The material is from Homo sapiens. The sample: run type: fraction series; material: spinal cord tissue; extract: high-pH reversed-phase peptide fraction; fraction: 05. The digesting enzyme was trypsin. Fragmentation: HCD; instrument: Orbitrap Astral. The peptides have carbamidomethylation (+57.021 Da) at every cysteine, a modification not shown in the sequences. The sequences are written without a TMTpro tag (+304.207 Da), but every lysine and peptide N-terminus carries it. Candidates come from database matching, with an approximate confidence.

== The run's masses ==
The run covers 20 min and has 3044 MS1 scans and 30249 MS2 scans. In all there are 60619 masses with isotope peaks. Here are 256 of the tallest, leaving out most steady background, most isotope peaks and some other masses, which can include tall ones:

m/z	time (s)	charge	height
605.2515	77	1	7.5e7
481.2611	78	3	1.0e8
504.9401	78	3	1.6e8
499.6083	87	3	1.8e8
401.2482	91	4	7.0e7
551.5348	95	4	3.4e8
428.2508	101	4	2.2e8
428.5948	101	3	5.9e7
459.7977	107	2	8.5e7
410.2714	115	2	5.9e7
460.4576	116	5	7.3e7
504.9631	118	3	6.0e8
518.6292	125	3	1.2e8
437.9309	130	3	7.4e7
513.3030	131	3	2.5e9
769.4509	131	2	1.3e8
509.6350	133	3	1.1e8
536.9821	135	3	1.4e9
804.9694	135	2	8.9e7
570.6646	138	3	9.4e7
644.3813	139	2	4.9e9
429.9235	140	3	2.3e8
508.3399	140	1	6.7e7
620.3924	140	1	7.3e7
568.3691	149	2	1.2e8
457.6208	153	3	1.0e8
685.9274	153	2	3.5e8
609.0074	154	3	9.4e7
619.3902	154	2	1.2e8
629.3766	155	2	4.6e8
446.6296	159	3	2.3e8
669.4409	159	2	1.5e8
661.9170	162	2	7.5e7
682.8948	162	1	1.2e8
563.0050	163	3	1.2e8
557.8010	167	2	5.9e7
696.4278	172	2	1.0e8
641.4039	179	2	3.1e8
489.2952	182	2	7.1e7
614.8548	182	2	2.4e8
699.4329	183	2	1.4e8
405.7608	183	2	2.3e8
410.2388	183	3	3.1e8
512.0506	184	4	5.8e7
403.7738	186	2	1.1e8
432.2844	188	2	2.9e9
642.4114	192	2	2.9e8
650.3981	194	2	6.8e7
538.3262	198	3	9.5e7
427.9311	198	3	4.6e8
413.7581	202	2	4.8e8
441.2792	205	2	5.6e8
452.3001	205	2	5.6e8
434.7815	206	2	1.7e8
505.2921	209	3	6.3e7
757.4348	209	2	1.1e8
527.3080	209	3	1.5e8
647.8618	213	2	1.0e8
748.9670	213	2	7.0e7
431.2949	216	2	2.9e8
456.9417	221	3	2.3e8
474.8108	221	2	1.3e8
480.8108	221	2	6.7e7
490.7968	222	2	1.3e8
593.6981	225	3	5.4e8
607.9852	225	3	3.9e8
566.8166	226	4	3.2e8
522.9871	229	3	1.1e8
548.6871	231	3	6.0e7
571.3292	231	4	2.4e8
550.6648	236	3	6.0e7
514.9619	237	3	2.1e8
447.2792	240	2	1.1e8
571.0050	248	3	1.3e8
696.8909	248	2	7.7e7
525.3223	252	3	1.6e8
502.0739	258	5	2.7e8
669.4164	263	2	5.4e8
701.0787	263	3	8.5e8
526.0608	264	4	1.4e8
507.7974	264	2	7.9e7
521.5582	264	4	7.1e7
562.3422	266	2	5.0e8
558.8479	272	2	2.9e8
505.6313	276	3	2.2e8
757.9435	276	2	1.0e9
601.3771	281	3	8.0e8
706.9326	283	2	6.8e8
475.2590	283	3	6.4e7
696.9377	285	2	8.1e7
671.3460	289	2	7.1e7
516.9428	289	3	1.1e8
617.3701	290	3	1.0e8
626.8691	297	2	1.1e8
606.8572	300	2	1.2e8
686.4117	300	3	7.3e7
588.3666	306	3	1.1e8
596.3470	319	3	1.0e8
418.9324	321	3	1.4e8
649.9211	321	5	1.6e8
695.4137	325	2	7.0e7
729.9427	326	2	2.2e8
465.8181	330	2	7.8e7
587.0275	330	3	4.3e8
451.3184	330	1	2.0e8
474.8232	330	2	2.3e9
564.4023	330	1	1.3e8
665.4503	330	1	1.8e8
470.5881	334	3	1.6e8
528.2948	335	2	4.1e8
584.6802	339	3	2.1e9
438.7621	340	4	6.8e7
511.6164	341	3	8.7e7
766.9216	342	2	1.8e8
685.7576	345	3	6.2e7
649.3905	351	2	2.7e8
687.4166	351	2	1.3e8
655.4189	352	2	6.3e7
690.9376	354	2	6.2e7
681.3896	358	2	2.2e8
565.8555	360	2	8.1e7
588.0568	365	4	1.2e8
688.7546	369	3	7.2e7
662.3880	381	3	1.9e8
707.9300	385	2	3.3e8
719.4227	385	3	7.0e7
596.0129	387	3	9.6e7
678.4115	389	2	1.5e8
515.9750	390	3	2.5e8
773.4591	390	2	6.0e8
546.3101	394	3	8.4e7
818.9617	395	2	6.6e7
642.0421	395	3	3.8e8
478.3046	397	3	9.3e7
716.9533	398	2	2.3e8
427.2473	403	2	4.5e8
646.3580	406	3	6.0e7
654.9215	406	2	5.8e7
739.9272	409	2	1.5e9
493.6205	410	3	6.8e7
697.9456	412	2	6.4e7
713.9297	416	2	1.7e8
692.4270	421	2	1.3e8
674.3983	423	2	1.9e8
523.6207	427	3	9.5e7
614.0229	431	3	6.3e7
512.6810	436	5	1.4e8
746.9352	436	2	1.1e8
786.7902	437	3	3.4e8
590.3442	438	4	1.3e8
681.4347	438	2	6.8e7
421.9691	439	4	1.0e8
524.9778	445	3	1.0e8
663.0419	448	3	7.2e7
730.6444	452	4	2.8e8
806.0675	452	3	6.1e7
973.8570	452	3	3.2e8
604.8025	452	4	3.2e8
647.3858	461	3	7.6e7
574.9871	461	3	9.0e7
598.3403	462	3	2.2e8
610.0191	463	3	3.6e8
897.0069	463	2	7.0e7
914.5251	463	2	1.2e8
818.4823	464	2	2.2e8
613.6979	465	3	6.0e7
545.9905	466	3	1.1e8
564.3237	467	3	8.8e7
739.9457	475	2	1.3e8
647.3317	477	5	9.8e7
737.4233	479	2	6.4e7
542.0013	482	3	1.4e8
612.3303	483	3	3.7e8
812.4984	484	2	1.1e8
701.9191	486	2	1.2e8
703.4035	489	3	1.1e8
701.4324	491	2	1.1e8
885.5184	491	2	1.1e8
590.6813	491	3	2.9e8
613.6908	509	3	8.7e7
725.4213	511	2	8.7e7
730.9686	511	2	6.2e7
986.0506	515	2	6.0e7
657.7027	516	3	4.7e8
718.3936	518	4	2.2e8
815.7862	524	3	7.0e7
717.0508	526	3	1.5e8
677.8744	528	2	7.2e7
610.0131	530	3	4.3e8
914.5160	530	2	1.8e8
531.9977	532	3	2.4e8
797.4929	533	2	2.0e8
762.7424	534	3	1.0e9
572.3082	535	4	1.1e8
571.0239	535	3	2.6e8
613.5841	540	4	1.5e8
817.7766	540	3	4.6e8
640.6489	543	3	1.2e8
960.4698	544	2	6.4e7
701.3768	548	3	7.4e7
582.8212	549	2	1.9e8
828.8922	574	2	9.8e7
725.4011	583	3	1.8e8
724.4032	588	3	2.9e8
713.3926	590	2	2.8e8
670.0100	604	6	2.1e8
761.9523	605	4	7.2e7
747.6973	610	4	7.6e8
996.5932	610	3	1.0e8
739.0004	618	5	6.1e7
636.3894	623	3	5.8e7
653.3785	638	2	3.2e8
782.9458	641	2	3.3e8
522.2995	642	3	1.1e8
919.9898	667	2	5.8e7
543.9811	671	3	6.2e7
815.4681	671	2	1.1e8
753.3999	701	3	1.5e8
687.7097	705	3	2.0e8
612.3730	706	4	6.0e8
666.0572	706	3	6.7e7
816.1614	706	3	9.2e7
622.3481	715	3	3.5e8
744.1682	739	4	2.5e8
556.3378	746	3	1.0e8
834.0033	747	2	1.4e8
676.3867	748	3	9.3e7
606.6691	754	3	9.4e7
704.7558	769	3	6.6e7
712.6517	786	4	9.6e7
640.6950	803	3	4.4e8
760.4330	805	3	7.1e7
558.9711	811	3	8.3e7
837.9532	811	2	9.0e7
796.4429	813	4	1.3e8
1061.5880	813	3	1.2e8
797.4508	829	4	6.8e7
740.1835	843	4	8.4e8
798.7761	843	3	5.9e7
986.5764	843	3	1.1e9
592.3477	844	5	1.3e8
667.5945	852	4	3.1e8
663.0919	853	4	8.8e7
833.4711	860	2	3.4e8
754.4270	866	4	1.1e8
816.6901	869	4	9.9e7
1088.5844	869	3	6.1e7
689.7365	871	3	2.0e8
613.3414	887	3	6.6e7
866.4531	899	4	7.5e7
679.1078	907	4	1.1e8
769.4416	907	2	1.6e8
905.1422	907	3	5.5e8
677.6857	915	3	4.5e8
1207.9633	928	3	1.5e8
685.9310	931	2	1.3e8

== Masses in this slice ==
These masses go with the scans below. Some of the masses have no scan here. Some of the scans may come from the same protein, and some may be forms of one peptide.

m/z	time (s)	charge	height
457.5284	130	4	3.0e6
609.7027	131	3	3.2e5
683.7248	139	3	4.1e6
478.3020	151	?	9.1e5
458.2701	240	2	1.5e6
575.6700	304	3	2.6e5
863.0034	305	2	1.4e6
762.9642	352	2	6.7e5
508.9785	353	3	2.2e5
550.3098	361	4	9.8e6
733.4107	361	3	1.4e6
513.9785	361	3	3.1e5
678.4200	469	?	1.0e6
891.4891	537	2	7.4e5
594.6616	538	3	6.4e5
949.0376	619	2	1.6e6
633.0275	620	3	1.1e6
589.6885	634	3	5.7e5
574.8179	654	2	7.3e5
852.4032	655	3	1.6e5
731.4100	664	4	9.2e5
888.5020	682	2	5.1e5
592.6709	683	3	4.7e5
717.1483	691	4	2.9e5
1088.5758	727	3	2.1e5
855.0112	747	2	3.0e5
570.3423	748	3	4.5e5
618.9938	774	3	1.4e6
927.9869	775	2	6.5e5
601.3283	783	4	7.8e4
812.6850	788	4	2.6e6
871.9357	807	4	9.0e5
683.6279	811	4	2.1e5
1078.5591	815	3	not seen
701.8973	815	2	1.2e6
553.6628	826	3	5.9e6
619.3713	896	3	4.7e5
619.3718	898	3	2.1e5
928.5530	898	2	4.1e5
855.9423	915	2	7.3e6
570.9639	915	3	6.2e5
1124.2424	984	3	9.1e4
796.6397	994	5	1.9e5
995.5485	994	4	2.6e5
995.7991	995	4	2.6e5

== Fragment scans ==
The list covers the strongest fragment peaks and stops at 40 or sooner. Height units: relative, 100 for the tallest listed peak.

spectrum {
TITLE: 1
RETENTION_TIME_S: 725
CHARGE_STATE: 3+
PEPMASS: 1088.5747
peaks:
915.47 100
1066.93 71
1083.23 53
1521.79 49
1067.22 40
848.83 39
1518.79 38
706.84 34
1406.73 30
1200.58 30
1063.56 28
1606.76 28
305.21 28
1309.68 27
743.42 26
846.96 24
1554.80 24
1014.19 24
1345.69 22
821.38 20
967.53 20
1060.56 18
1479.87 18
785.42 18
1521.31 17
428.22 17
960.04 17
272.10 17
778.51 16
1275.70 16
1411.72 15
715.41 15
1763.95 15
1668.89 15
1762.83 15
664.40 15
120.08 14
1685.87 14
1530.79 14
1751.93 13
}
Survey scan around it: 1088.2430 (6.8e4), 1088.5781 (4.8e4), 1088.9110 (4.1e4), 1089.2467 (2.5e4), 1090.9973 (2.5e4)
Hits: {"M(ox)YGISLCQAILDETKGDYEK isolated at M+1": "55%"}
Source protein: Annexin A1 (ANXA1, P04083), if the peptide is right
Identified fragments:
ion	m/z
whole tag	305.21
y3	743.42
b4	785.42
y9++	846.96
y5	915.47
y11++	960.04
b6-H2O	967.53
b19++	1406.73
b12	1685.87

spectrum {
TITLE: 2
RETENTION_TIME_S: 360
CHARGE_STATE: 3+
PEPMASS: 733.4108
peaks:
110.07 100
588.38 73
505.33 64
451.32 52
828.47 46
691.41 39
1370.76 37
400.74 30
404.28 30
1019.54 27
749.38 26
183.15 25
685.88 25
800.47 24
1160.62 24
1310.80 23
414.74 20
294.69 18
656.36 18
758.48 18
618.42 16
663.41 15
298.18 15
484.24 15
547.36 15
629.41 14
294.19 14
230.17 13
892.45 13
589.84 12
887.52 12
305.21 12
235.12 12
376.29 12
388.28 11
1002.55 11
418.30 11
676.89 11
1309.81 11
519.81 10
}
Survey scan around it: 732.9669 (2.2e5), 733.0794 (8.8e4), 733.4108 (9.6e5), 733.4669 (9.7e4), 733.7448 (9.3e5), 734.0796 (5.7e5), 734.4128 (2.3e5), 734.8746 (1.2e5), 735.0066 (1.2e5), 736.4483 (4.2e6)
Hits: {"VTWHPLSADEGLHK": "99%"}
Source protein: Collagen alpha-1(XIV) chain (COL14A1, Q05707)
Identified fragments:
ion	m/z
imm(H)	110.07
HP internal	235.12
y2++	294.69
PLS internal	298.18
whole tag	305.21
a1	376.29
b1	404.28
b4++	414.74
y1	451.32
PLSAD internal	484.24
b2	505.33
b6++	519.81
y2	588.38
b8-H2O++	589.84
b9++	656.36
a3	663.41
y10-H2O++	676.89
y10++	685.88
b3	691.41
b11++	749.38
y4	758.48
a4	800.47
b4	828.47
y5	887.52
y6	1002.55
y8	1160.62
y10	1370.76

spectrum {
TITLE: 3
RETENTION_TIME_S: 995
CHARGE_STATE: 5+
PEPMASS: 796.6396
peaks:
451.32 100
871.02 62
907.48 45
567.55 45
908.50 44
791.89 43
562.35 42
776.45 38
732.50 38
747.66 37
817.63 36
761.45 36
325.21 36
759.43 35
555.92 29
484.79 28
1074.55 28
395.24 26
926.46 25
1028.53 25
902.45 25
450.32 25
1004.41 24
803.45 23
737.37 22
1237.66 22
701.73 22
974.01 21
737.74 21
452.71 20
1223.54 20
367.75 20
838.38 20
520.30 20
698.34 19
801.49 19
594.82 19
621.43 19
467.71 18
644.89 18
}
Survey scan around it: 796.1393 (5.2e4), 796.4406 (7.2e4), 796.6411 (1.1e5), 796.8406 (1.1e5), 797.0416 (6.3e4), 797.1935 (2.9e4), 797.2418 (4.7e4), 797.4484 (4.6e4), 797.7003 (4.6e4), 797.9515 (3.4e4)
Hits: {"VASVDMGPQQLPDGQSLPIPPVILAELGSDPTK isolated at M+1": "60%"}
Source protein: Beta-Ala-His dipeptidase (CNDP1, Q96KN2), if the peptide is right
Identified fragments:
ion	m/z
y3++	325.21
y1	451.32
b3	562.35
b5	776.45
y14++	871.02
b6	907.48
y6	908.50

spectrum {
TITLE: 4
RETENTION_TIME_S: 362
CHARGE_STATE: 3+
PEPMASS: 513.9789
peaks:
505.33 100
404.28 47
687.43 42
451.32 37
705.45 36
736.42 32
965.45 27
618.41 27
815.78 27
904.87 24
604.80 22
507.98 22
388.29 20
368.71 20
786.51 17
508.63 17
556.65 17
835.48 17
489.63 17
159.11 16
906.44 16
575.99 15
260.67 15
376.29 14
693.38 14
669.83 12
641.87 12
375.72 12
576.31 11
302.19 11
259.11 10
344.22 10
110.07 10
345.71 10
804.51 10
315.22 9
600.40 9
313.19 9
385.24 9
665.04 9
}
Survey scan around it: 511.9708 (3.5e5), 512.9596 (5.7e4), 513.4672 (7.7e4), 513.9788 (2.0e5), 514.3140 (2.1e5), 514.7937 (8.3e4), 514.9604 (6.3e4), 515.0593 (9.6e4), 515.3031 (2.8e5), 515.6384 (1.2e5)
Hits: {"VTISVDTS(-h2o)K": "35%", "VTISVDT(-h2o)SK": "30%", "VTISVD(-h2o)TSK": "20%"}
Too few site-determining ions to place the modification firmly.
Source protein: Immunoglobulin heavy variable 4-31 (IGHV4-31, P0DP07) (or a close relative)
Identified fragments under the best match:
ion	m/z
y2++	260.67
y3-H2O++	302.19
y4++	368.71
a1	376.29
b1	404.28
y1	451.32
b2	505.33
precursor-H2O+++	507.98
b3-H2O	600.40
b3	618.41
b4-H2O	687.43
b4	705.45
y4	736.42
b5-H2O	786.51
b5	804.51
y5	835.48

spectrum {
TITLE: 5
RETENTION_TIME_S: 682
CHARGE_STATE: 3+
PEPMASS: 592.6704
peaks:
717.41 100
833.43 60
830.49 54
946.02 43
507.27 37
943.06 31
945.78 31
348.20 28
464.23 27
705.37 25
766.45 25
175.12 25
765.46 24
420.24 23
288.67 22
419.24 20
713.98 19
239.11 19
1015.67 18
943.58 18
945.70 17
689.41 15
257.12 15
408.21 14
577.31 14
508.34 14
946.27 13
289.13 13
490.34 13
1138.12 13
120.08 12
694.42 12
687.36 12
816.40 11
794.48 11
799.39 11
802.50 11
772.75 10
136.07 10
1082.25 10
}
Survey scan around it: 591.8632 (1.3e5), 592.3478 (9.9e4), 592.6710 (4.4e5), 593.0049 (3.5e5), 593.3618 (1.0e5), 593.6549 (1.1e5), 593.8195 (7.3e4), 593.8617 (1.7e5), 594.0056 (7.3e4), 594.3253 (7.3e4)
Hits: {"DSPLLLQQISAMR": "99%"}
Source protein: Dynactin subunit 1 (DCTN1, Q14203)
Identified fragments:
ion	m/z
y1	175.12
QQ internal	257.12
y2-NH3	289.13
y7-H2O++	408.21
b1	420.24
y4	464.23
b2	507.27
y5	577.31
y6-H2O	687.36
a4	689.41
y6	705.37
b4	717.41
a5	802.50
y7-NH3	816.40
b5	830.49
y7	833.43
b6	943.58

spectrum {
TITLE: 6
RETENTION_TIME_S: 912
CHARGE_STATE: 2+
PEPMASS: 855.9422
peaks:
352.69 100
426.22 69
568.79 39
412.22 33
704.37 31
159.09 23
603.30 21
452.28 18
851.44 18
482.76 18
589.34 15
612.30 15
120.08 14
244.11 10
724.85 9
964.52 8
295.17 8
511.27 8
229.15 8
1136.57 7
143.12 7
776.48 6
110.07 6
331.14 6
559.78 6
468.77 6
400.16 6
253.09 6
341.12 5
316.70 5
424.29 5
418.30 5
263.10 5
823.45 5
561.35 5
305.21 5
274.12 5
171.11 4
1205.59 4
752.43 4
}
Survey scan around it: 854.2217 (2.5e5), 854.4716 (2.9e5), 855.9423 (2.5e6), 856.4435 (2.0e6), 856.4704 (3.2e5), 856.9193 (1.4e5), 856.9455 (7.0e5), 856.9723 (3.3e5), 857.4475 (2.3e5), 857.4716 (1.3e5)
Hits: {"FHDFLGDSWGIL": "99%"}
Source protein: Peroxiredoxin-6 (PRDX6, P30041)
Identified fragments:
ion	m/z
imm(H)	110.07
imm(F)	120.08
LG-CO internal	143.12
imm(W)	159.09
LG internal	171.11
WG internal	244.11
HD internal	253.09
DF internal	263.10
SW internal	274.12
whole tag	305.21
SWG internal	331.14
HDF internal	400.16
a1	424.29
b1	452.28
b6++	511.27
b7-H2O++	559.78
a2	561.35
b7++	568.79
b2	589.34
b8-H2O++	603.30
b8++	612.30
b3	704.37
b10-H2O++	724.85
b4	851.44
b5	964.52
b7	1136.57
b8-H2O	1205.59

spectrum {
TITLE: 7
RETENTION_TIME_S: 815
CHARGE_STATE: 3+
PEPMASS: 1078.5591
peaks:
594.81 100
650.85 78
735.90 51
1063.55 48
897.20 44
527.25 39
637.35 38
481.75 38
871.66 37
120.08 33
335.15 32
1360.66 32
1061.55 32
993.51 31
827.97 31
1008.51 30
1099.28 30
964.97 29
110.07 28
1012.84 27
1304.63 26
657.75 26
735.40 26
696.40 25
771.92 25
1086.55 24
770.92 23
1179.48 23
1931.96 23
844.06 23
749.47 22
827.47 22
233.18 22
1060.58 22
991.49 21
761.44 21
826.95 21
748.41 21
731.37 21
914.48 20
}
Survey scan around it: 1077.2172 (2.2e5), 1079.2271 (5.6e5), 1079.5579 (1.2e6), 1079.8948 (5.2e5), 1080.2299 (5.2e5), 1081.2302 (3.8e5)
Hits: {"RMPGTDAPGIPAALAFGPQVSDTLLDCR isolated at M+3": "60%"}
Source protein: Dynactin subunit 1 (DCTN1, Q14203), if the peptide is right
Identified fragments:
ion	m/z
imm(F)	120.08
y2	335.15
b6++	481.75
b10++	650.85
b14++	826.95

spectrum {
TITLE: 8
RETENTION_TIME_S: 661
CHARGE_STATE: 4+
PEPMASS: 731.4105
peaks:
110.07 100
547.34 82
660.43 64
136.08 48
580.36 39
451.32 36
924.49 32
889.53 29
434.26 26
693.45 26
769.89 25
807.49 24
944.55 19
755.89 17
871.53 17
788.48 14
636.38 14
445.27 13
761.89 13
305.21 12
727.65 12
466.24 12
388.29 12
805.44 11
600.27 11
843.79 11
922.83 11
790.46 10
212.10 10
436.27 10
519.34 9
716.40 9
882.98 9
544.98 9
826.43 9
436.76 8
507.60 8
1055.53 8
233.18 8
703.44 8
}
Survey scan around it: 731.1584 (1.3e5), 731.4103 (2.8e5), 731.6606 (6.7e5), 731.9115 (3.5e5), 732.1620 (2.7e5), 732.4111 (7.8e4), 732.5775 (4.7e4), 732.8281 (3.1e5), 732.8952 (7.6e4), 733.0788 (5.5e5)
Hits: {"EILQTYGYEHILTLHNLEK": "99%"}
Source protein: Vacuolar protein sorting-associated protein 33A (VPS33A, Q96AX1)
Identified fragments:
ion	m/z
imm(H)	110.07
imm(Y)	136.08
whole tag	305.21
b1	434.26
y1	451.32
TLHN internal	466.24
a2	519.34
b2	547.34
y2	580.36
y8++	636.38
b3	660.43
y3	693.45
b10++	769.89
b4	788.48
y4-NH3	790.46
y4	807.49
b11++	826.43
b5-H2O	871.53
b12++	882.98
b5	889.53
b13-H2O++	924.49
y5	944.55

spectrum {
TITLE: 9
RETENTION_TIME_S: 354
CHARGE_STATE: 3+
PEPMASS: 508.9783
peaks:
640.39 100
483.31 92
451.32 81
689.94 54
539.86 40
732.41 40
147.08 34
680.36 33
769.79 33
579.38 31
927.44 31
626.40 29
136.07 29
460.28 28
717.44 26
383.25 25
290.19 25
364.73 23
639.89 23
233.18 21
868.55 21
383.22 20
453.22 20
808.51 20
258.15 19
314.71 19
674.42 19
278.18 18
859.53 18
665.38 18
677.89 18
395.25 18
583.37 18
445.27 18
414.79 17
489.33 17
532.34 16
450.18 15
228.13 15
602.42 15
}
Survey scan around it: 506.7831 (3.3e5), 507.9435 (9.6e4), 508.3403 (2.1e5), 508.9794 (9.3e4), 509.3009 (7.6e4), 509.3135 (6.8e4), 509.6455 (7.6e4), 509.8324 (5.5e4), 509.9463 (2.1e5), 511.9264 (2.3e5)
Hits: {"AILDAASQK": "99%"}
Source protein: Guanine nucleotide exchange factor DBS (MCF2L, O15068)
Identified fragments:
ion	m/z
y2++	290.19
y1	451.32
b2	489.33
y2	579.38
b3	602.42
b4	717.44
b6	859.53

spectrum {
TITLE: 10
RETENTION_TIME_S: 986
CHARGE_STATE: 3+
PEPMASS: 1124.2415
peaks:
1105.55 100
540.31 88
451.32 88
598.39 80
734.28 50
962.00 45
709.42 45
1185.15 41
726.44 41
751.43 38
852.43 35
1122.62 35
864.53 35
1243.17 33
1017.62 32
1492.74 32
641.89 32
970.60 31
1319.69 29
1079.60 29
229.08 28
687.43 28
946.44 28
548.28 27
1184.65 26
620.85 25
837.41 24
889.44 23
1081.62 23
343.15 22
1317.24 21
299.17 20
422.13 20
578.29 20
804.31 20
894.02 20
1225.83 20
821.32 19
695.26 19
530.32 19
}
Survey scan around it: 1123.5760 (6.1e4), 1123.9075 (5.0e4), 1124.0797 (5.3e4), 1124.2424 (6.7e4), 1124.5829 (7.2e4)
Hits: {"VSM(ox)ILQSPAFCEELESMIQEQFK isolated at M+2": "90%"}
Source protein: Alpha-adducin (ADD1, P35611)
Identified fragments:
ion	m/z
y1	451.32
y6-NH3++	540.31
y2	598.39
b4-CH4SO	687.43
y3-NH3	709.42
y3	726.44
PAFCEE internal	734.28
b4	751.43
b5	864.53
b7	1079.60

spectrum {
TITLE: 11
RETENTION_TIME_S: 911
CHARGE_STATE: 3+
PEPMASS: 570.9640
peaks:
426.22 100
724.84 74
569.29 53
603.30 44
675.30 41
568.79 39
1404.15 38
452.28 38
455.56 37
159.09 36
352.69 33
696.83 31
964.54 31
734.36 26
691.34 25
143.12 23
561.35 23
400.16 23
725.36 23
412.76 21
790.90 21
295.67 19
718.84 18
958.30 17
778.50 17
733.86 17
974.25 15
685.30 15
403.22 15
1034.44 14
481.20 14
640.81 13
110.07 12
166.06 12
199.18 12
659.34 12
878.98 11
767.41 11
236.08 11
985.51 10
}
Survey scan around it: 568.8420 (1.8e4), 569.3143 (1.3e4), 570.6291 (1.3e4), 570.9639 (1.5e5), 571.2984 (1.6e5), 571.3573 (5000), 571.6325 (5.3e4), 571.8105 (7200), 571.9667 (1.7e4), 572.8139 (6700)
The same neutral mass as scan 6, in a different charge state and at about the same time. Shared peaks include that scan's b1, b5 and b7++.
Hits: {"FHDFLGDSWGIL": "98%"}
Source protein: Peroxiredoxin-6 (PRDX6, P30041)
Identified fragments:
ion	m/z
imm(H)	110.07
imm(W)	159.09
b3++	352.69
HDF internal	400.16
b4++	426.22
b1	452.28
a2	561.35
b7++	568.79
b7++ isotope	569.29
b8-H2O++	603.30
b10-H2O++	724.84
b10++	733.86
b10++ isotope	734.36
b5	964.54

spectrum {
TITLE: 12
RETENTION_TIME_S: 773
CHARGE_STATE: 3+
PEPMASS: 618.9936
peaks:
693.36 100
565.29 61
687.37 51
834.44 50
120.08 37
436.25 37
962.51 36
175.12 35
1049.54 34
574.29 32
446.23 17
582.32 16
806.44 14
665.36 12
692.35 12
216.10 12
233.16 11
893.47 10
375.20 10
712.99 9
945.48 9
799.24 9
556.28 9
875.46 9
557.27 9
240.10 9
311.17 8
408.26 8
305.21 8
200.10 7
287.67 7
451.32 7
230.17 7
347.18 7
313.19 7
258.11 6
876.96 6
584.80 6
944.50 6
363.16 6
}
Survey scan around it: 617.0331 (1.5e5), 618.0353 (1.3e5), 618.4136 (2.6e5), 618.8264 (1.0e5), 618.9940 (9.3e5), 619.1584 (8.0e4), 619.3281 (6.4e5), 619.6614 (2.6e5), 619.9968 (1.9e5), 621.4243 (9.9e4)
Hits: {"MEQISQFLQAAER": "99%"}
Source protein: Transgelin-2 (TAGLN2, P37802)
Identified fragments:
ion	m/z
imm(F)	120.08
y1	175.12
QA internal	200.10
SQ internal	216.10
EQ-H2O internal	240.10
EQ internal	258.11
whole tag	305.21
LQA internal	313.19
SQF internal	363.16
y3	375.20
a1	408.26
b1	436.25
y4	446.23
y5-H2O	556.28
y5-NH3	557.27
b2	565.29
y5	574.29
a3	665.36
y6	687.37
b3	693.36
b4	806.44
y7	834.44
b5-H2O	875.46
b5	893.47
y8-H2O	944.50
y8-NH3	945.48
y8	962.51
y9	1049.54

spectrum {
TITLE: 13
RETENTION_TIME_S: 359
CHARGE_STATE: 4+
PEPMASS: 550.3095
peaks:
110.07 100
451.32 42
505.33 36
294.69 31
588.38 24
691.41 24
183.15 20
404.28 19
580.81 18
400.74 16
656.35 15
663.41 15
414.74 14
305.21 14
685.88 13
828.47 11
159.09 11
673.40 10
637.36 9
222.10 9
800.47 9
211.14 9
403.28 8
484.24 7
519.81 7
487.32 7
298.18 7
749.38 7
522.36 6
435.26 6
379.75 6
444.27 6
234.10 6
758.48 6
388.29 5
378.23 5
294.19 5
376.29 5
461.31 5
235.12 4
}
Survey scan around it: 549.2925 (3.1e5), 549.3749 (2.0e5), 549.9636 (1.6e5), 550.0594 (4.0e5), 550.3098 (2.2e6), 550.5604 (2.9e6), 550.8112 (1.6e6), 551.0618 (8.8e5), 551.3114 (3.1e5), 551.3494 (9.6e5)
Same neutral mass as scan 2, at another charge and at about the same time. Recurring here: scan 2's b6++, b9++, b11++, y1, y2, y2++, y4 and y10++.
Hits: {"VTWHPLSADEGLHK": "99%"}
Source protein: Collagen alpha-1(XIV) chain (COL14A1, Q05707)
Identified fragments:
ion	m/z
imm(H)	110.07
imm(W)	159.09
PL-CO internal	183.15
PL internal	211.14
HP internal	235.12
y2++	294.69
PLS internal	298.18
whole tag	305.21
a1	376.29
y4++	379.75
b1	404.28
b4++	414.74
y5-H2O++	435.26
y5++	444.27
y1	451.32
PLSAD internal	484.24
b2-H2O	487.32
b2	505.33
b6++	519.81
y8++	580.81
y2	588.38
y9++	637.36
b9++	656.35
a3	663.41
b3-H2O	673.40
y10++	685.88
b3	691.41
b11++	749.38
y4	758.48
a4	800.47
b4	828.47

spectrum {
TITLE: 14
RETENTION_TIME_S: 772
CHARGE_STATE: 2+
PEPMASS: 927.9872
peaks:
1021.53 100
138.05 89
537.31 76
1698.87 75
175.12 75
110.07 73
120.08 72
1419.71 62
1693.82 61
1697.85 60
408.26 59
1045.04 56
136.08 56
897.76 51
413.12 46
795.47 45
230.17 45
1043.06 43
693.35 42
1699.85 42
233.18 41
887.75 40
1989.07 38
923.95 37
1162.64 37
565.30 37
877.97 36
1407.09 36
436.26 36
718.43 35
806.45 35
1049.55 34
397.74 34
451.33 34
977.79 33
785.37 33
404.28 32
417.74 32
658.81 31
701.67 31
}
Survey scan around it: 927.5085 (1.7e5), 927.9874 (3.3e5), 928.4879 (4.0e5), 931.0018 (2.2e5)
The same neutral mass as scan 12, at another charge and at about the same time. The peaks in common include that scan's b1, b2, b3, b4, y1 and y9.
Hits: {"MEQISQFLQAAER": "99%"}
Source protein: Transgelin-2 (TAGLN2, P37802)
Identified fragments:
ion	m/z
imm(F)	120.08
y1	175.12
a1	408.26
b1	436.26
a2	537.31
b2	565.30
b3	693.35
b4	806.45
b6	1021.53
y9	1049.55
y10	1162.64
y12	1419.71

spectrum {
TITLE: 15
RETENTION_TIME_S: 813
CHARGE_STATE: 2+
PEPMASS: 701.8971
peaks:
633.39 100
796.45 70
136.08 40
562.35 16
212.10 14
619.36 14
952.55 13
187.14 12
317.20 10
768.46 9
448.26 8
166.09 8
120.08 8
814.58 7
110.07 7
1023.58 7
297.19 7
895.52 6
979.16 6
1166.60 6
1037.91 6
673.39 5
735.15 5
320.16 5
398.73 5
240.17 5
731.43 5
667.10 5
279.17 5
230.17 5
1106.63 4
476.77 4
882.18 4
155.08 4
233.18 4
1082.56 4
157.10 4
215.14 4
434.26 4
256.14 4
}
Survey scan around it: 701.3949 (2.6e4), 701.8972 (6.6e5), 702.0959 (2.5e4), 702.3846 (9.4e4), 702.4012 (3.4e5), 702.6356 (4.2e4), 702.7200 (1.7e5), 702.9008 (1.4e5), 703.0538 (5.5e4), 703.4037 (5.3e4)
Hits: {"GTVAYVGATLF": "99%"}
Source protein: Dynactin subunit 1 (DCTN1, Q14203)
Identified fragments:
ion	m/z
imm(F)	120.08
imm(Y)	136.08
VG internal	157.10
y1	166.09
TL-CO internal	187.14
TL internal	215.14
y2	279.17
YVG internal	320.16
b3	562.35
b4	633.39
a5	768.46
b5	796.45
b6	895.52
b7	952.55
b8	1023.58
b9-H2O	1106.63

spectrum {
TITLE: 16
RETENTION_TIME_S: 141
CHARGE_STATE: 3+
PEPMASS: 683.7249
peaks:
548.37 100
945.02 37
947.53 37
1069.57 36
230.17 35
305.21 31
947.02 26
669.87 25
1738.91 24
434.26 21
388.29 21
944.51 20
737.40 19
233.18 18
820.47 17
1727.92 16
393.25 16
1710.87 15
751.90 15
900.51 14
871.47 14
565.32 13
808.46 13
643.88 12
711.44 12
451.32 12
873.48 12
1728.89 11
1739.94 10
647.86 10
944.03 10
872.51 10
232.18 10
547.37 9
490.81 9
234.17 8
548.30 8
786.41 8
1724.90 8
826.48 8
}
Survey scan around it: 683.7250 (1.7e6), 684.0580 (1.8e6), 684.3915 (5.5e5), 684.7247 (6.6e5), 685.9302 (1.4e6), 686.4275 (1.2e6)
Hits: {"ENKPTCYPK": "99%"}
Source protein: Ubiquitin carboxyl-terminal hydrolase 8 (USP8, P40818)
Identified fragments:
ion	m/z
whole tag	305.21
b1	434.26
y1	451.32
b3++	490.81
b2	548.30
y2	548.37
b6++	669.87
y3	711.44
y8++	808.46
y4	871.47
y6	1069.57

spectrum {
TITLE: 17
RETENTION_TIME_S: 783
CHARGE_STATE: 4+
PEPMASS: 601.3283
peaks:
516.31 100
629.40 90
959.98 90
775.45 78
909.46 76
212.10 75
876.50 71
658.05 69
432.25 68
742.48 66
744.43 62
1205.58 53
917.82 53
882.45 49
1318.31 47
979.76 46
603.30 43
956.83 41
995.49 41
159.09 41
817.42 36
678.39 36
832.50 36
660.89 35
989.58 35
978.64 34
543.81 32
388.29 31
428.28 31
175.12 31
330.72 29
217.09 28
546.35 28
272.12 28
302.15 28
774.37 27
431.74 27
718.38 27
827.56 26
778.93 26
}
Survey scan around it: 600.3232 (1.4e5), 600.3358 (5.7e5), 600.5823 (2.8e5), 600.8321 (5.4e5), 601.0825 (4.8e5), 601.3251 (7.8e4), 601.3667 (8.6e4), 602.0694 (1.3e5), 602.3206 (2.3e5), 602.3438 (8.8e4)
Hits: {"PGGLLLGDVAPNFEANTTVGR": "90%"}
Source protein: Peroxiredoxin-6 (PRDX6, P30041)
Identified fragments:
ion	m/z
y1	175.12
GDV internal	272.12
y4	432.25
b3	516.31
y11++	603.30
b4	629.40
y7	718.38
b5	742.48
y15++	774.37
y11	1205.58

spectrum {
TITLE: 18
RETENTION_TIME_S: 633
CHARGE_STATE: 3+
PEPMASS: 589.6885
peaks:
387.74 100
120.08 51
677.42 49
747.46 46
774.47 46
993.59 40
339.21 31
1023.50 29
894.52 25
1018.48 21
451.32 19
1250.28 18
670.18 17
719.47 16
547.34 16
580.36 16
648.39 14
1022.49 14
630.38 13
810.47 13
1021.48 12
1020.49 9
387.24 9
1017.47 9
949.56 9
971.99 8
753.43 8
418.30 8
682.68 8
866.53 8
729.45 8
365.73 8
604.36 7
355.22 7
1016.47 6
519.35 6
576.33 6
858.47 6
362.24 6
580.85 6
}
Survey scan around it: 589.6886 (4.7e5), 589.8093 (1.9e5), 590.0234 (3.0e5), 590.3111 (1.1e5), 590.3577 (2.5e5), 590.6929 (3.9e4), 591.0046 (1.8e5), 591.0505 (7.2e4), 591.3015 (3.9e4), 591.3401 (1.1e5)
Hits: {"LETVFVPPEK": "99%"}
Source protein: Uveal autoantigen with coiled-coil domains and ankyrin repeats (UACA, Q9BZF9)
Identified fragments:
ion	m/z
imm(F)	120.08
y3++	339.21
y4++	387.74
b1	418.30
y1	451.32
a2	519.35
b2	547.34
y2	580.36
b3-H2O	630.38
b3	648.39
y3	677.42
b4-H2O	729.45
b4	747.46
y4	774.47
a5	866.53
b5	894.52
b6	993.59

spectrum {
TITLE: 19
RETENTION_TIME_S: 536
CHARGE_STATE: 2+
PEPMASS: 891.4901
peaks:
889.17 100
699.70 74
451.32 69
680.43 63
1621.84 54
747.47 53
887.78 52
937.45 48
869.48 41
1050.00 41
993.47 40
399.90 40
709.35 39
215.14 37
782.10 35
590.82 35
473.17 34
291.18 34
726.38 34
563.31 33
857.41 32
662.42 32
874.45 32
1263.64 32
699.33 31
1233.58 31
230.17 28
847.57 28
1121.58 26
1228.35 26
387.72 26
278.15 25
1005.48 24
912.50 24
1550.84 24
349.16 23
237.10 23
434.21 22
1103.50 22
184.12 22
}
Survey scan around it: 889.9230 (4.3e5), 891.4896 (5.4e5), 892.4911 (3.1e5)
Hits: {"GNSYFMVEVK": "90%"}
Source protein: Beta-Ala-His dipeptidase (CNDP1, Q96KN2)
Identified fragments:
ion	m/z
y1	451.32
b3	563.31
b4-NH3	709.35
b4	726.38

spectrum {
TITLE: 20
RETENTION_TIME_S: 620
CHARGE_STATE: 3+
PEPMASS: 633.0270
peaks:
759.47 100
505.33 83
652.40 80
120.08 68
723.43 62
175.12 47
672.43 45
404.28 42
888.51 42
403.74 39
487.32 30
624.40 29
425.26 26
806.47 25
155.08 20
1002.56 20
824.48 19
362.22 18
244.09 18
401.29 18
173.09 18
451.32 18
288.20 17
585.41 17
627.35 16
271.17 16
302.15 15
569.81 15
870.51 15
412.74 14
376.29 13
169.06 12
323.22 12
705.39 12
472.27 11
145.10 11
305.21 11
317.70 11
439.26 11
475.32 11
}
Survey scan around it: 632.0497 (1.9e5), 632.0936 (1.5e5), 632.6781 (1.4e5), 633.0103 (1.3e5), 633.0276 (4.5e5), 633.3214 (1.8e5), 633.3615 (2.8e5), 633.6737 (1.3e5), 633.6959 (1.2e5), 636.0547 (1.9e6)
Hits: {"VTFATANESSALLIR": "99%"}
Source protein: PX domain-containing protein kinase-like protein (PXK, Q7Z7A4)
Identified fragments:
ion	m/z
imm(F)	120.08
AT-CO internal	145.10
AT-H2O internal	155.08
AT internal	173.09
y1	175.12
NE internal	244.09
y2-NH3	271.17
y2	288.20
whole tag	305.21
a1	376.29
y3	401.29
b1	404.28
b2-H2O	487.32
b2	505.33
y5	585.41
a3	624.40
precursor-NH3+++	627.35
b3	652.40
y6	672.43
b4	723.43
y7	759.47
b5-H2O	806.47
b5	824.48
y8-H2O	870.51
y8	888.51
y9	1002.56

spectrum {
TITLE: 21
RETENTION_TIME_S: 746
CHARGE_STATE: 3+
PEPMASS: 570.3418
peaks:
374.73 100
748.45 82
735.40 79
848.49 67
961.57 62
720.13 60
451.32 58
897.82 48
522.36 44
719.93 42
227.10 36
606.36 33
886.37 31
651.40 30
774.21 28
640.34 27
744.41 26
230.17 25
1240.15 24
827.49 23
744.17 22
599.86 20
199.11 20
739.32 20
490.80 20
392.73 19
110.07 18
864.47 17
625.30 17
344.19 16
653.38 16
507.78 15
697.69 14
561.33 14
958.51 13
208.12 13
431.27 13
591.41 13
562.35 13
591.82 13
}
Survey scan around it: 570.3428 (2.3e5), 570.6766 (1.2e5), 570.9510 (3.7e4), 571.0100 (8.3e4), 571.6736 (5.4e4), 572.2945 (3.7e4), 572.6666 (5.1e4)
Hits: {"GLMELLPEAK": "99%"}
Source protein: ADP-ribosylhydrolase ARH1 (ADPRH, P54922)
Identified fragments:
ion	m/z
PE-CO internal	199.11
PE internal	227.10
y4++	374.73
y5++	431.27
y1	451.32
y2	522.36
b3	606.36
y3	651.40
b4	735.40
y4	748.45
b5	848.49
b6	961.57

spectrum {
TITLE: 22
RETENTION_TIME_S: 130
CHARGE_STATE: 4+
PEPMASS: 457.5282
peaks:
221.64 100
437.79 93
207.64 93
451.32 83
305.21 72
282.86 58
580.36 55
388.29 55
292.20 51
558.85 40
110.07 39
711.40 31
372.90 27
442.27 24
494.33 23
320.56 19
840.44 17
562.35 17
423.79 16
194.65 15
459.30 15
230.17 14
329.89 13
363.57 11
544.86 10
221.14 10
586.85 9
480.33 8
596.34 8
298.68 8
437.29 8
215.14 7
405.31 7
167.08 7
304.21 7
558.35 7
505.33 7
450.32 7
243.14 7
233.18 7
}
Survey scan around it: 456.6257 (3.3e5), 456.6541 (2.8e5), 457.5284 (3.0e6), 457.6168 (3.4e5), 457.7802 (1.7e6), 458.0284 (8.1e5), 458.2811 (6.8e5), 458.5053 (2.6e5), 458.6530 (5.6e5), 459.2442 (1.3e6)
Hits: {"HKLEMEK": "99%"}
Source protein: Nexilin (NEXN, Q0ZGT2)
Identified fragments:
ion	m/z
imm(H)	110.07
LE-CO internal	215.14
b1++	221.64
LE internal	243.14
b2+++	292.20
whole tag	305.21
b3+++	329.89
b4+++	372.90
b2++	437.79
b1	442.27
y1	451.32
b3++	494.33
b4++	558.85
y2-H2O	562.35
y2	580.36
y3	711.40
y4	840.44

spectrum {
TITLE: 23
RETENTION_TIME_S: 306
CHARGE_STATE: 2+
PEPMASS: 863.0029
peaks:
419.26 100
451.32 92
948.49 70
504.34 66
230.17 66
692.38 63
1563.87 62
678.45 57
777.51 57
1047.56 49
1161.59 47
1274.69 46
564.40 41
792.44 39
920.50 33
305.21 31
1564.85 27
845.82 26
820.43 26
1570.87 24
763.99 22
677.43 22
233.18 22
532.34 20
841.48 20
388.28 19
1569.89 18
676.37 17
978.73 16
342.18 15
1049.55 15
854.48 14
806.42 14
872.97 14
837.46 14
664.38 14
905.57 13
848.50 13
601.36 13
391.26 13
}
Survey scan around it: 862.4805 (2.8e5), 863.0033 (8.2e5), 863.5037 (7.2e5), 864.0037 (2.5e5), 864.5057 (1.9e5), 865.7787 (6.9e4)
Hits: {"NICQQVNIK": "99%"}
Source protein: Eukaryotic translation initiation factor 3 subunit A (EIF3A, Q14152)
Identified fragments:
ion	m/z
whole tag	305.21
QVN internal	342.18
a1	391.26
b1	419.26
y1	451.32
a2	504.34
b2	532.34
y2	564.40
a3	664.38
y3	678.45
y4	777.51
a4	792.44
b4	820.43
precursor-NH3++	854.48
y5	905.57
a5	920.50
b5	948.49
b6	1047.56
b8	1274.69

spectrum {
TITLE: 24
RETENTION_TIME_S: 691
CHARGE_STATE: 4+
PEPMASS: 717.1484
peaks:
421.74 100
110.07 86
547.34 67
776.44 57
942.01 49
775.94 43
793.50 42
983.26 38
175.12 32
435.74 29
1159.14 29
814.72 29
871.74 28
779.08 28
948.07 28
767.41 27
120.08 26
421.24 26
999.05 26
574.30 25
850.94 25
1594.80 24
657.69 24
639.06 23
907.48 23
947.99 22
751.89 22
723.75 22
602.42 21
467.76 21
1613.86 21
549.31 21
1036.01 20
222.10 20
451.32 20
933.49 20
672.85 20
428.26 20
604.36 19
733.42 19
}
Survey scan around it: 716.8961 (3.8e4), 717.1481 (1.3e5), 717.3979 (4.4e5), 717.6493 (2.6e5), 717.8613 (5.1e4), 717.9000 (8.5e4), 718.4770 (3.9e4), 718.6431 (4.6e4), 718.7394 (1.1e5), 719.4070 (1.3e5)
Hits: {"IEWHLNAFSTKDEVIEAVR": "90%"}
Source protein: Collagen alpha-1(XIV) chain (COL14A1, Q05707)
Identified fragments:
ion	m/z
imm(H)	110.07
imm(F)	120.08
y1	175.12
b4++	435.74
b2	547.34
b6++	549.31
b3	733.42
y11++	775.94
KDEV internal	776.44
y14-NH3++	933.49
y14++	942.01

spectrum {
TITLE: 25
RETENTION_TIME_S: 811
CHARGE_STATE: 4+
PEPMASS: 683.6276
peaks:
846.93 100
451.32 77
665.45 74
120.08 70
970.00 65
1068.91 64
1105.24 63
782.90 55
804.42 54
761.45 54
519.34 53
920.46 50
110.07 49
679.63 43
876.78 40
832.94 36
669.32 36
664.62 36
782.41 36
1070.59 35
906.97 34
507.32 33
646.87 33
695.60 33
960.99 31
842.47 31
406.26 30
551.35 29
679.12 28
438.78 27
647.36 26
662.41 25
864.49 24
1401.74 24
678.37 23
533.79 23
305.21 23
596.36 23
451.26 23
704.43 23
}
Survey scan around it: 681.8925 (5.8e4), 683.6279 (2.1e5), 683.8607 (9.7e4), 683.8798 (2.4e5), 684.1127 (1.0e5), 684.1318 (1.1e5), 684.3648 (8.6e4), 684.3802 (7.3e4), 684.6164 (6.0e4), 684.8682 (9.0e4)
Hits: {"VFQYIDLHQDEFVQTLK": "99%"}
Source protein: Beta-Ala-His dipeptidase (CNDP1, Q96KN2)
Identified fragments:
ion	m/z
imm(H)	110.07
imm(F)	120.08
whole tag	305.21
y1	451.32
b2	551.35
y3	665.45
precursor-H2O++++	679.12
b10++	782.41
b4	842.47
b11++	846.93
b12++	920.46
b13-H2O++	960.99
b13++	970.00
b6	1070.59

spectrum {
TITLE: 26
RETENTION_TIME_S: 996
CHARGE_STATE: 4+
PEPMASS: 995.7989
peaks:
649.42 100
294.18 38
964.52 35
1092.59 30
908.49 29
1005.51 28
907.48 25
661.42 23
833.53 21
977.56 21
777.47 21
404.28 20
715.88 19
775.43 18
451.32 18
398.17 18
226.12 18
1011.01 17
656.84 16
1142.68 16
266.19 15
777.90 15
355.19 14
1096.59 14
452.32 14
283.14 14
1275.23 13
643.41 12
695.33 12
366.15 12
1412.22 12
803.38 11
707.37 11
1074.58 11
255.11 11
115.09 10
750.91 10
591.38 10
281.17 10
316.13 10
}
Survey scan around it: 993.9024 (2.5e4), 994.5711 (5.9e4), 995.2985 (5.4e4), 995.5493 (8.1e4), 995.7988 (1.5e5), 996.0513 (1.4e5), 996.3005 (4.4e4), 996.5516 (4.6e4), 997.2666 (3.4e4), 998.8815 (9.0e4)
Hits: {"VASVDMGPQQLPDGQSLPIPPVILAELGSDPTK isolated at M+2": "60%"}
Source protein: Beta-Ala-His dipeptidase (CNDP1, Q96KN2), if the peptide is right
Identified fragments:
ion	m/z
GPQ internal	283.14
PPV internal	294.18
PDGQ internal	398.17
b1	404.28
y1	451.32
PPVILA internal	591.38
b4-H2O	643.41
y3	649.42
b4	661.42
b6	907.48
y6	908.49
b7	964.52

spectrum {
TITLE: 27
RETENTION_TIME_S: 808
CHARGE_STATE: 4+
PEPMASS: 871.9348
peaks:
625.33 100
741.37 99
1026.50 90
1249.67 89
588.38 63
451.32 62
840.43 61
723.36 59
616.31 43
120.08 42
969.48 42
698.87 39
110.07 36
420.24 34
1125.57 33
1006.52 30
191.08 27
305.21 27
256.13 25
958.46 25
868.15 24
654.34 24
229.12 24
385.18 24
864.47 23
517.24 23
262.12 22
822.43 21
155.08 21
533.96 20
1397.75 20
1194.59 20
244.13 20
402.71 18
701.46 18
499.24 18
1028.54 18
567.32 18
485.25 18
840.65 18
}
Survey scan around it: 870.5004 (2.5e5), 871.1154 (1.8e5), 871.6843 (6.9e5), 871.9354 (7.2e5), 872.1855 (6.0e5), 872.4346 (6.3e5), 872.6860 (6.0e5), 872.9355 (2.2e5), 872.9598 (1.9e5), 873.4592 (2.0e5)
Hits: {"DFSSVEGVSMEPGTFNVFPCYQLHK isolated at M+1": "99%"}
Source protein: Collagen alpha-1(XIV) chain (COL14A1, Q05707)
Identified fragments:
ion	m/z
imm(H)	110.07
imm(F)	120.08
PG internal	155.08
VE internal	229.12
GVS internal	244.13
PGT internal	256.13
FN internal	262.12
whole tag	305.21
b1	420.24
y1	451.32
PGTFN internal	517.24
b2	567.32
y2	588.38
PGTFNV internal	616.31
y7++	625.33
b3	654.34
y8++	698.87
y3	701.46
b4-H2O	723.36
b4	741.37
b5-H2O	822.43
b5	840.43
b6	969.48
y14++	1006.52
b7	1026.50
b8	1125.57
b9-H2O	1194.59
y7	1249.67

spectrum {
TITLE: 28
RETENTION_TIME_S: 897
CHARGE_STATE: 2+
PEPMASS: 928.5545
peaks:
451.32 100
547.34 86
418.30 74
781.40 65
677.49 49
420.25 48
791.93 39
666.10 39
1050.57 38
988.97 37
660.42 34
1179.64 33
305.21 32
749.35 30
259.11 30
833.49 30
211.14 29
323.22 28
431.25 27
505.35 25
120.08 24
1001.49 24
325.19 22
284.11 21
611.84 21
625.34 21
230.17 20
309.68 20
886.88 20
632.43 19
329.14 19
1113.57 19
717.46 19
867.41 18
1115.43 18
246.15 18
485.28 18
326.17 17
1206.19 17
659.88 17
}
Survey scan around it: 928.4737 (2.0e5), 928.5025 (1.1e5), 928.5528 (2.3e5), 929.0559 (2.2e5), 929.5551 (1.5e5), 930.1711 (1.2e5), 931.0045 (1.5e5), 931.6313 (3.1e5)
Hits: {"LEINFEELLK": "99%"}
Source protein: Nexilin (NEXN, Q0ZGT2)
Identified fragments:
ion	m/z
imm(F)	120.08
whole tag	305.21
b1	418.30
y1	451.32
b2	547.34
a3	632.43
b3	660.42
y3	677.49
b6	1050.57

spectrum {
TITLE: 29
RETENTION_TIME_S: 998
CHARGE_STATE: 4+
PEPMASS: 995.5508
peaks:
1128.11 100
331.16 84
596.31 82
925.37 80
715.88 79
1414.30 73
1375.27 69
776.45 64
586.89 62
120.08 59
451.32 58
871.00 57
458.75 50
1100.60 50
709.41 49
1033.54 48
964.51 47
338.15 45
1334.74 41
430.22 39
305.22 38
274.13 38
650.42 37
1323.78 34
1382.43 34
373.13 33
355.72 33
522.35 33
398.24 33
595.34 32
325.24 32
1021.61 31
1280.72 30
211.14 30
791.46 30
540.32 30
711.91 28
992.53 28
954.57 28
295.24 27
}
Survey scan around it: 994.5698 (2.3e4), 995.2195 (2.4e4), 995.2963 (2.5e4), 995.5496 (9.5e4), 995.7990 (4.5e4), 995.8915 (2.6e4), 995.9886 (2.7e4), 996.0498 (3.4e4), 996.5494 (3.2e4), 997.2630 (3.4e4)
Hits: {"VASVDMGPQQLPDGQSLPIPPVILAELGSDPTK isolated at M+1": "60%"}
Source protein: Beta-Ala-His dipeptidase (CNDP1, Q96KN2), if the peptide is right
Identified fragments:
ion	m/z
whole tag	305.22
y1	451.32
b5	776.45
y14++	871.00
b7	964.51
y10	1334.74

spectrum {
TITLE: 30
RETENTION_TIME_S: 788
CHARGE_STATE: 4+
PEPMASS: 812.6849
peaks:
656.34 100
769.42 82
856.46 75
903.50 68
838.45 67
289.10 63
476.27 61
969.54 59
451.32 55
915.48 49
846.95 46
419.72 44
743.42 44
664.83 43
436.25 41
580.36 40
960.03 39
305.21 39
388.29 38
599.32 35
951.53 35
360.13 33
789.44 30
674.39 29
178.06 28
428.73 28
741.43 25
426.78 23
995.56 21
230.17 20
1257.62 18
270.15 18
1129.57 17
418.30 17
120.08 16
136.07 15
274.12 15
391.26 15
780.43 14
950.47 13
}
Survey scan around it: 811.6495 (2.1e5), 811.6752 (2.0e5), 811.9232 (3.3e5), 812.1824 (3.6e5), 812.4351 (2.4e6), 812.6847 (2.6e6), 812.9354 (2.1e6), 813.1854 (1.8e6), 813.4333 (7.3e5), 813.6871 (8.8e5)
Hits: {"MYGISLCQAILDETKGDYEK isolated at M+1": "99%"}
Source protein: Annexin A1 (ANXA1, P04083)
Identified fragments:
ion	m/z
imm(Y)	136.07
LC internal	274.12
CQ internal	289.10
whole tag	305.21
CQA internal	360.13
b1	436.25
y1	451.32
y2	580.36
b2	599.32
b3	656.34
y6++	674.39
a4	741.43
y3	743.42
b4	769.42
y8-H2O++	780.43
y8++	789.44
b5-H2O	838.45
y9++	846.95
b5	856.46
y10++	903.50
y5	915.48
b6-H2O	951.53
y11++	960.03
b6	969.54
y12++	995.56
b7	1129.57
b8	1257.62

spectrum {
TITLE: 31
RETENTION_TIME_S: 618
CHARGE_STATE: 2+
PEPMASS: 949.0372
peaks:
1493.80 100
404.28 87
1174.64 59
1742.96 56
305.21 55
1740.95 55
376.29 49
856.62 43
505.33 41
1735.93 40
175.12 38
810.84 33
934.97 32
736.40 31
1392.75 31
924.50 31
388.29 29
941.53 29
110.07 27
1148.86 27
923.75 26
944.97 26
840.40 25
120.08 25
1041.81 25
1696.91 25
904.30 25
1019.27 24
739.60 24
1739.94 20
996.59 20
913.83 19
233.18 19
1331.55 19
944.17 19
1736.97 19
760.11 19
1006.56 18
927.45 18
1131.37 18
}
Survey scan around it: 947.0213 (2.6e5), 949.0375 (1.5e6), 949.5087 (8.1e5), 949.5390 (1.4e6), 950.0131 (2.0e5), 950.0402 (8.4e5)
Same neutral mass as scan 20, in a different charge state and at about the same time. Shared peaks include scan 20's b1, b2 and y1.
Hits: {"VTFATANESSALLIR": "90%"}
Source protein: PX domain-containing protein kinase-like protein (PXK, Q7Z7A4)
Identified fragments:
ion	m/z
imm(F)	120.08
y1	175.12
whole tag	305.21
a1	376.29
b1	404.28
b2	505.33
y11	1174.64
y13	1392.75
y14	1493.80

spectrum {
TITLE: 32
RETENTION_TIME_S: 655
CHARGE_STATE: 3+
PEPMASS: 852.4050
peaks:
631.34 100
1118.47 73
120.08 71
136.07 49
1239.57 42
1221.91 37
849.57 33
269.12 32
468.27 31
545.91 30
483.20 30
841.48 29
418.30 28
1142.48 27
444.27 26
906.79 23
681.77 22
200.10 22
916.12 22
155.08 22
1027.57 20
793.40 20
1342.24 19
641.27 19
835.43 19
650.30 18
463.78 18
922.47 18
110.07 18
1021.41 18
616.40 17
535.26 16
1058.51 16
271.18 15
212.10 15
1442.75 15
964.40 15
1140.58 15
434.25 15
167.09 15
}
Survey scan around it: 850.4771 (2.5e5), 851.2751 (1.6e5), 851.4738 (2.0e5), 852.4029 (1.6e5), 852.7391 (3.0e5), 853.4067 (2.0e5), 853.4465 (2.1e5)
Hits: {"YYPLGQTFYPGPGCDSLCR": "99%"}
Source protein: IgGFc-binding protein (FCGBP, Q9Y6R7)
Identified fragments:
ion	m/z
imm(F)	120.08
imm(Y)	136.07
PG internal	155.08
GPG internal	212.10
b1	468.27
y4	535.26
b2	631.34
y11++	641.27
y5	650.30
b4	841.48
y8	964.40
y9	1021.41
y10	1118.47

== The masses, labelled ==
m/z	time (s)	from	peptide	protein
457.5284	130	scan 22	HKLEMEK	NEXN
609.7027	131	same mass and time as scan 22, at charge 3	HKLEMEK	NEXN
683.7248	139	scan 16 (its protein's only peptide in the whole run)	ENKPTCYPK	USP8 (rests on one peptide)
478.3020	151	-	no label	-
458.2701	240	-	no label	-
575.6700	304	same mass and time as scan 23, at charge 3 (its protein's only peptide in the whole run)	NICQQVNIK	EIF3A (rests on one peptide)
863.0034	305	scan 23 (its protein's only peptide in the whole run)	NICQQVNIK	EIF3A (rests on one peptide)
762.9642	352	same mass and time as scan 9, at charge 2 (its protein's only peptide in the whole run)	AILDAASQK	MCF2L (rests on one peptide)
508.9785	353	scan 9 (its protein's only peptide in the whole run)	AILDAASQK	MCF2L (rests on one peptide)
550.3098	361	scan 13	VTWHPLSADEGLHK	COL14A1
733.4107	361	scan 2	VTWHPLSADEGLHK	COL14A1
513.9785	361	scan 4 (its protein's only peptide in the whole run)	VTISVDTS(-h2o)K (site uncertain)	IGHV4-31 (or a close relative) (rests on one peptide)
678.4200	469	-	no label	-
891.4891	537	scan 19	GNSYFMVEVK	CNDP1
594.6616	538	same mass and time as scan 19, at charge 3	GNSYFMVEVK	CNDP1
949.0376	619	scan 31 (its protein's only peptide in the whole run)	VTFATANESSALLIR	PXK (rests on one peptide)
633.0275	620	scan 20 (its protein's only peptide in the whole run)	VTFATANESSALLIR	PXK (rests on one peptide)
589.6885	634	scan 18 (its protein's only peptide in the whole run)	LETVFVPPEK	UACA (rests on one peptide)
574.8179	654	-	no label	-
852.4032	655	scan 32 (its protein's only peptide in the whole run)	YYPLGQTFYPGPGCDSLCR	FCGBP (rests on one peptide)
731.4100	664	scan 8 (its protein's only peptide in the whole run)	EILQTYGYEHILTLHNLEK	VPS33A (rests on one peptide)
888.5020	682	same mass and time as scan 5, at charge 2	DSPLLLQQISAMR	DCTN1
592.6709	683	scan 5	DSPLLLQQISAMR	DCTN1
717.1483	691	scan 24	IEWHLNAFSTKDEVIEAVR	COL14A1
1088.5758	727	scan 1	M(ox)YGISLCQAILDETKGDYEK isolated at M+1 (uncertain)	ANXA1, if the peptide is right
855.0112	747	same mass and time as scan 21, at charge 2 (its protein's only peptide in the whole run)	GLMELLPEAK	ADPRH (rests on one peptide)
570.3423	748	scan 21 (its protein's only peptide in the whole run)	GLMELLPEAK	ADPRH (rests on one peptide)
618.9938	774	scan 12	MEQISQFLQAAER	TAGLN2
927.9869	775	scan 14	MEQISQFLQAAER	TAGLN2
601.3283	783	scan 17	PGGLLLGDVAPNFEANTTVGR	PRDX6
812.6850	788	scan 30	MYGISLCQAILDETKGDYEK isolated at M+1	ANXA1
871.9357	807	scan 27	DFSSVEGVSMEPGTFNVFPCYQLHK isolated at M+1	COL14A1
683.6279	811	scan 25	VFQYIDLHQDEFVQTLK	CNDP1
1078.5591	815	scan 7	RMPGTDAPGIPAALAFGPQVSDTLLDCR isolated at M+3 (uncertain)	DCTN1, if the peptide is right
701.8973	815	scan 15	GTVAYVGATLF	DCTN1
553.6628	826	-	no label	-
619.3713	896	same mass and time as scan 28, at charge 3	LEINFEELLK	NEXN
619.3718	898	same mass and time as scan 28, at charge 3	LEINFEELLK	NEXN
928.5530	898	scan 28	LEINFEELLK	NEXN
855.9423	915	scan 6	FHDFLGDSWGIL	PRDX6
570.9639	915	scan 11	FHDFLGDSWGIL	PRDX6
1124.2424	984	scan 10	VSM(ox)ILQSPAFCEELESMIQEQFK isolated at M+2	ADD1
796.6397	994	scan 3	VASVDMGPQQLPDGQSLPIPPVILAELGSDPTK isolated at M+1 (uncertain)	CNDP1, if the peptide is right
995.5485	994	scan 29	VASVDMGPQQLPDGQSLPIPPVILAELGSDPTK isolated at M+1 (uncertain)	CNDP1, if the peptide is right
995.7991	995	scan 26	VASVDMGPQQLPDGQSLPIPPVILAELGSDPTK isolated at M+2 (uncertain)	CNDP1, if the peptide is right

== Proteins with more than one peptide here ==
- Scans 2, 13, 24 and 27: 3 peptides of Collagen alpha-1(XIV) chain (COL14A1, Q05707). These scans cover residues 208-226, 642-655 and 1242-1266 of its 1796 residues.
- Scans 5 and 15: 2 peptides of Dynactin subunit 1 (DCTN1, Q14203). These scans cover residues 42-52 and 1089-1101 of its 1278 residues. Scan 7 may belong here too.
- Scans 6, 11 and 17: 2 peptides of Peroxiredoxin-6 (PRDX6, P30041). These scans cover residues 2-22 and 25-36 of its 224 residues.
- Scans 19 and 25: 2 peptides of Beta-Ala-His dipeptidase (CNDP1, Q96KN2). These scans cover residues 38-54 and 245-254 of its 507 residues. Scans 3, 26 and 29 may belong here too.
- Scans 22 and 28: 2 peptides of Nexilin (NEXN, Q0ZGT2). These scans cover residues 374-383 and 399-405 of its 675 residues.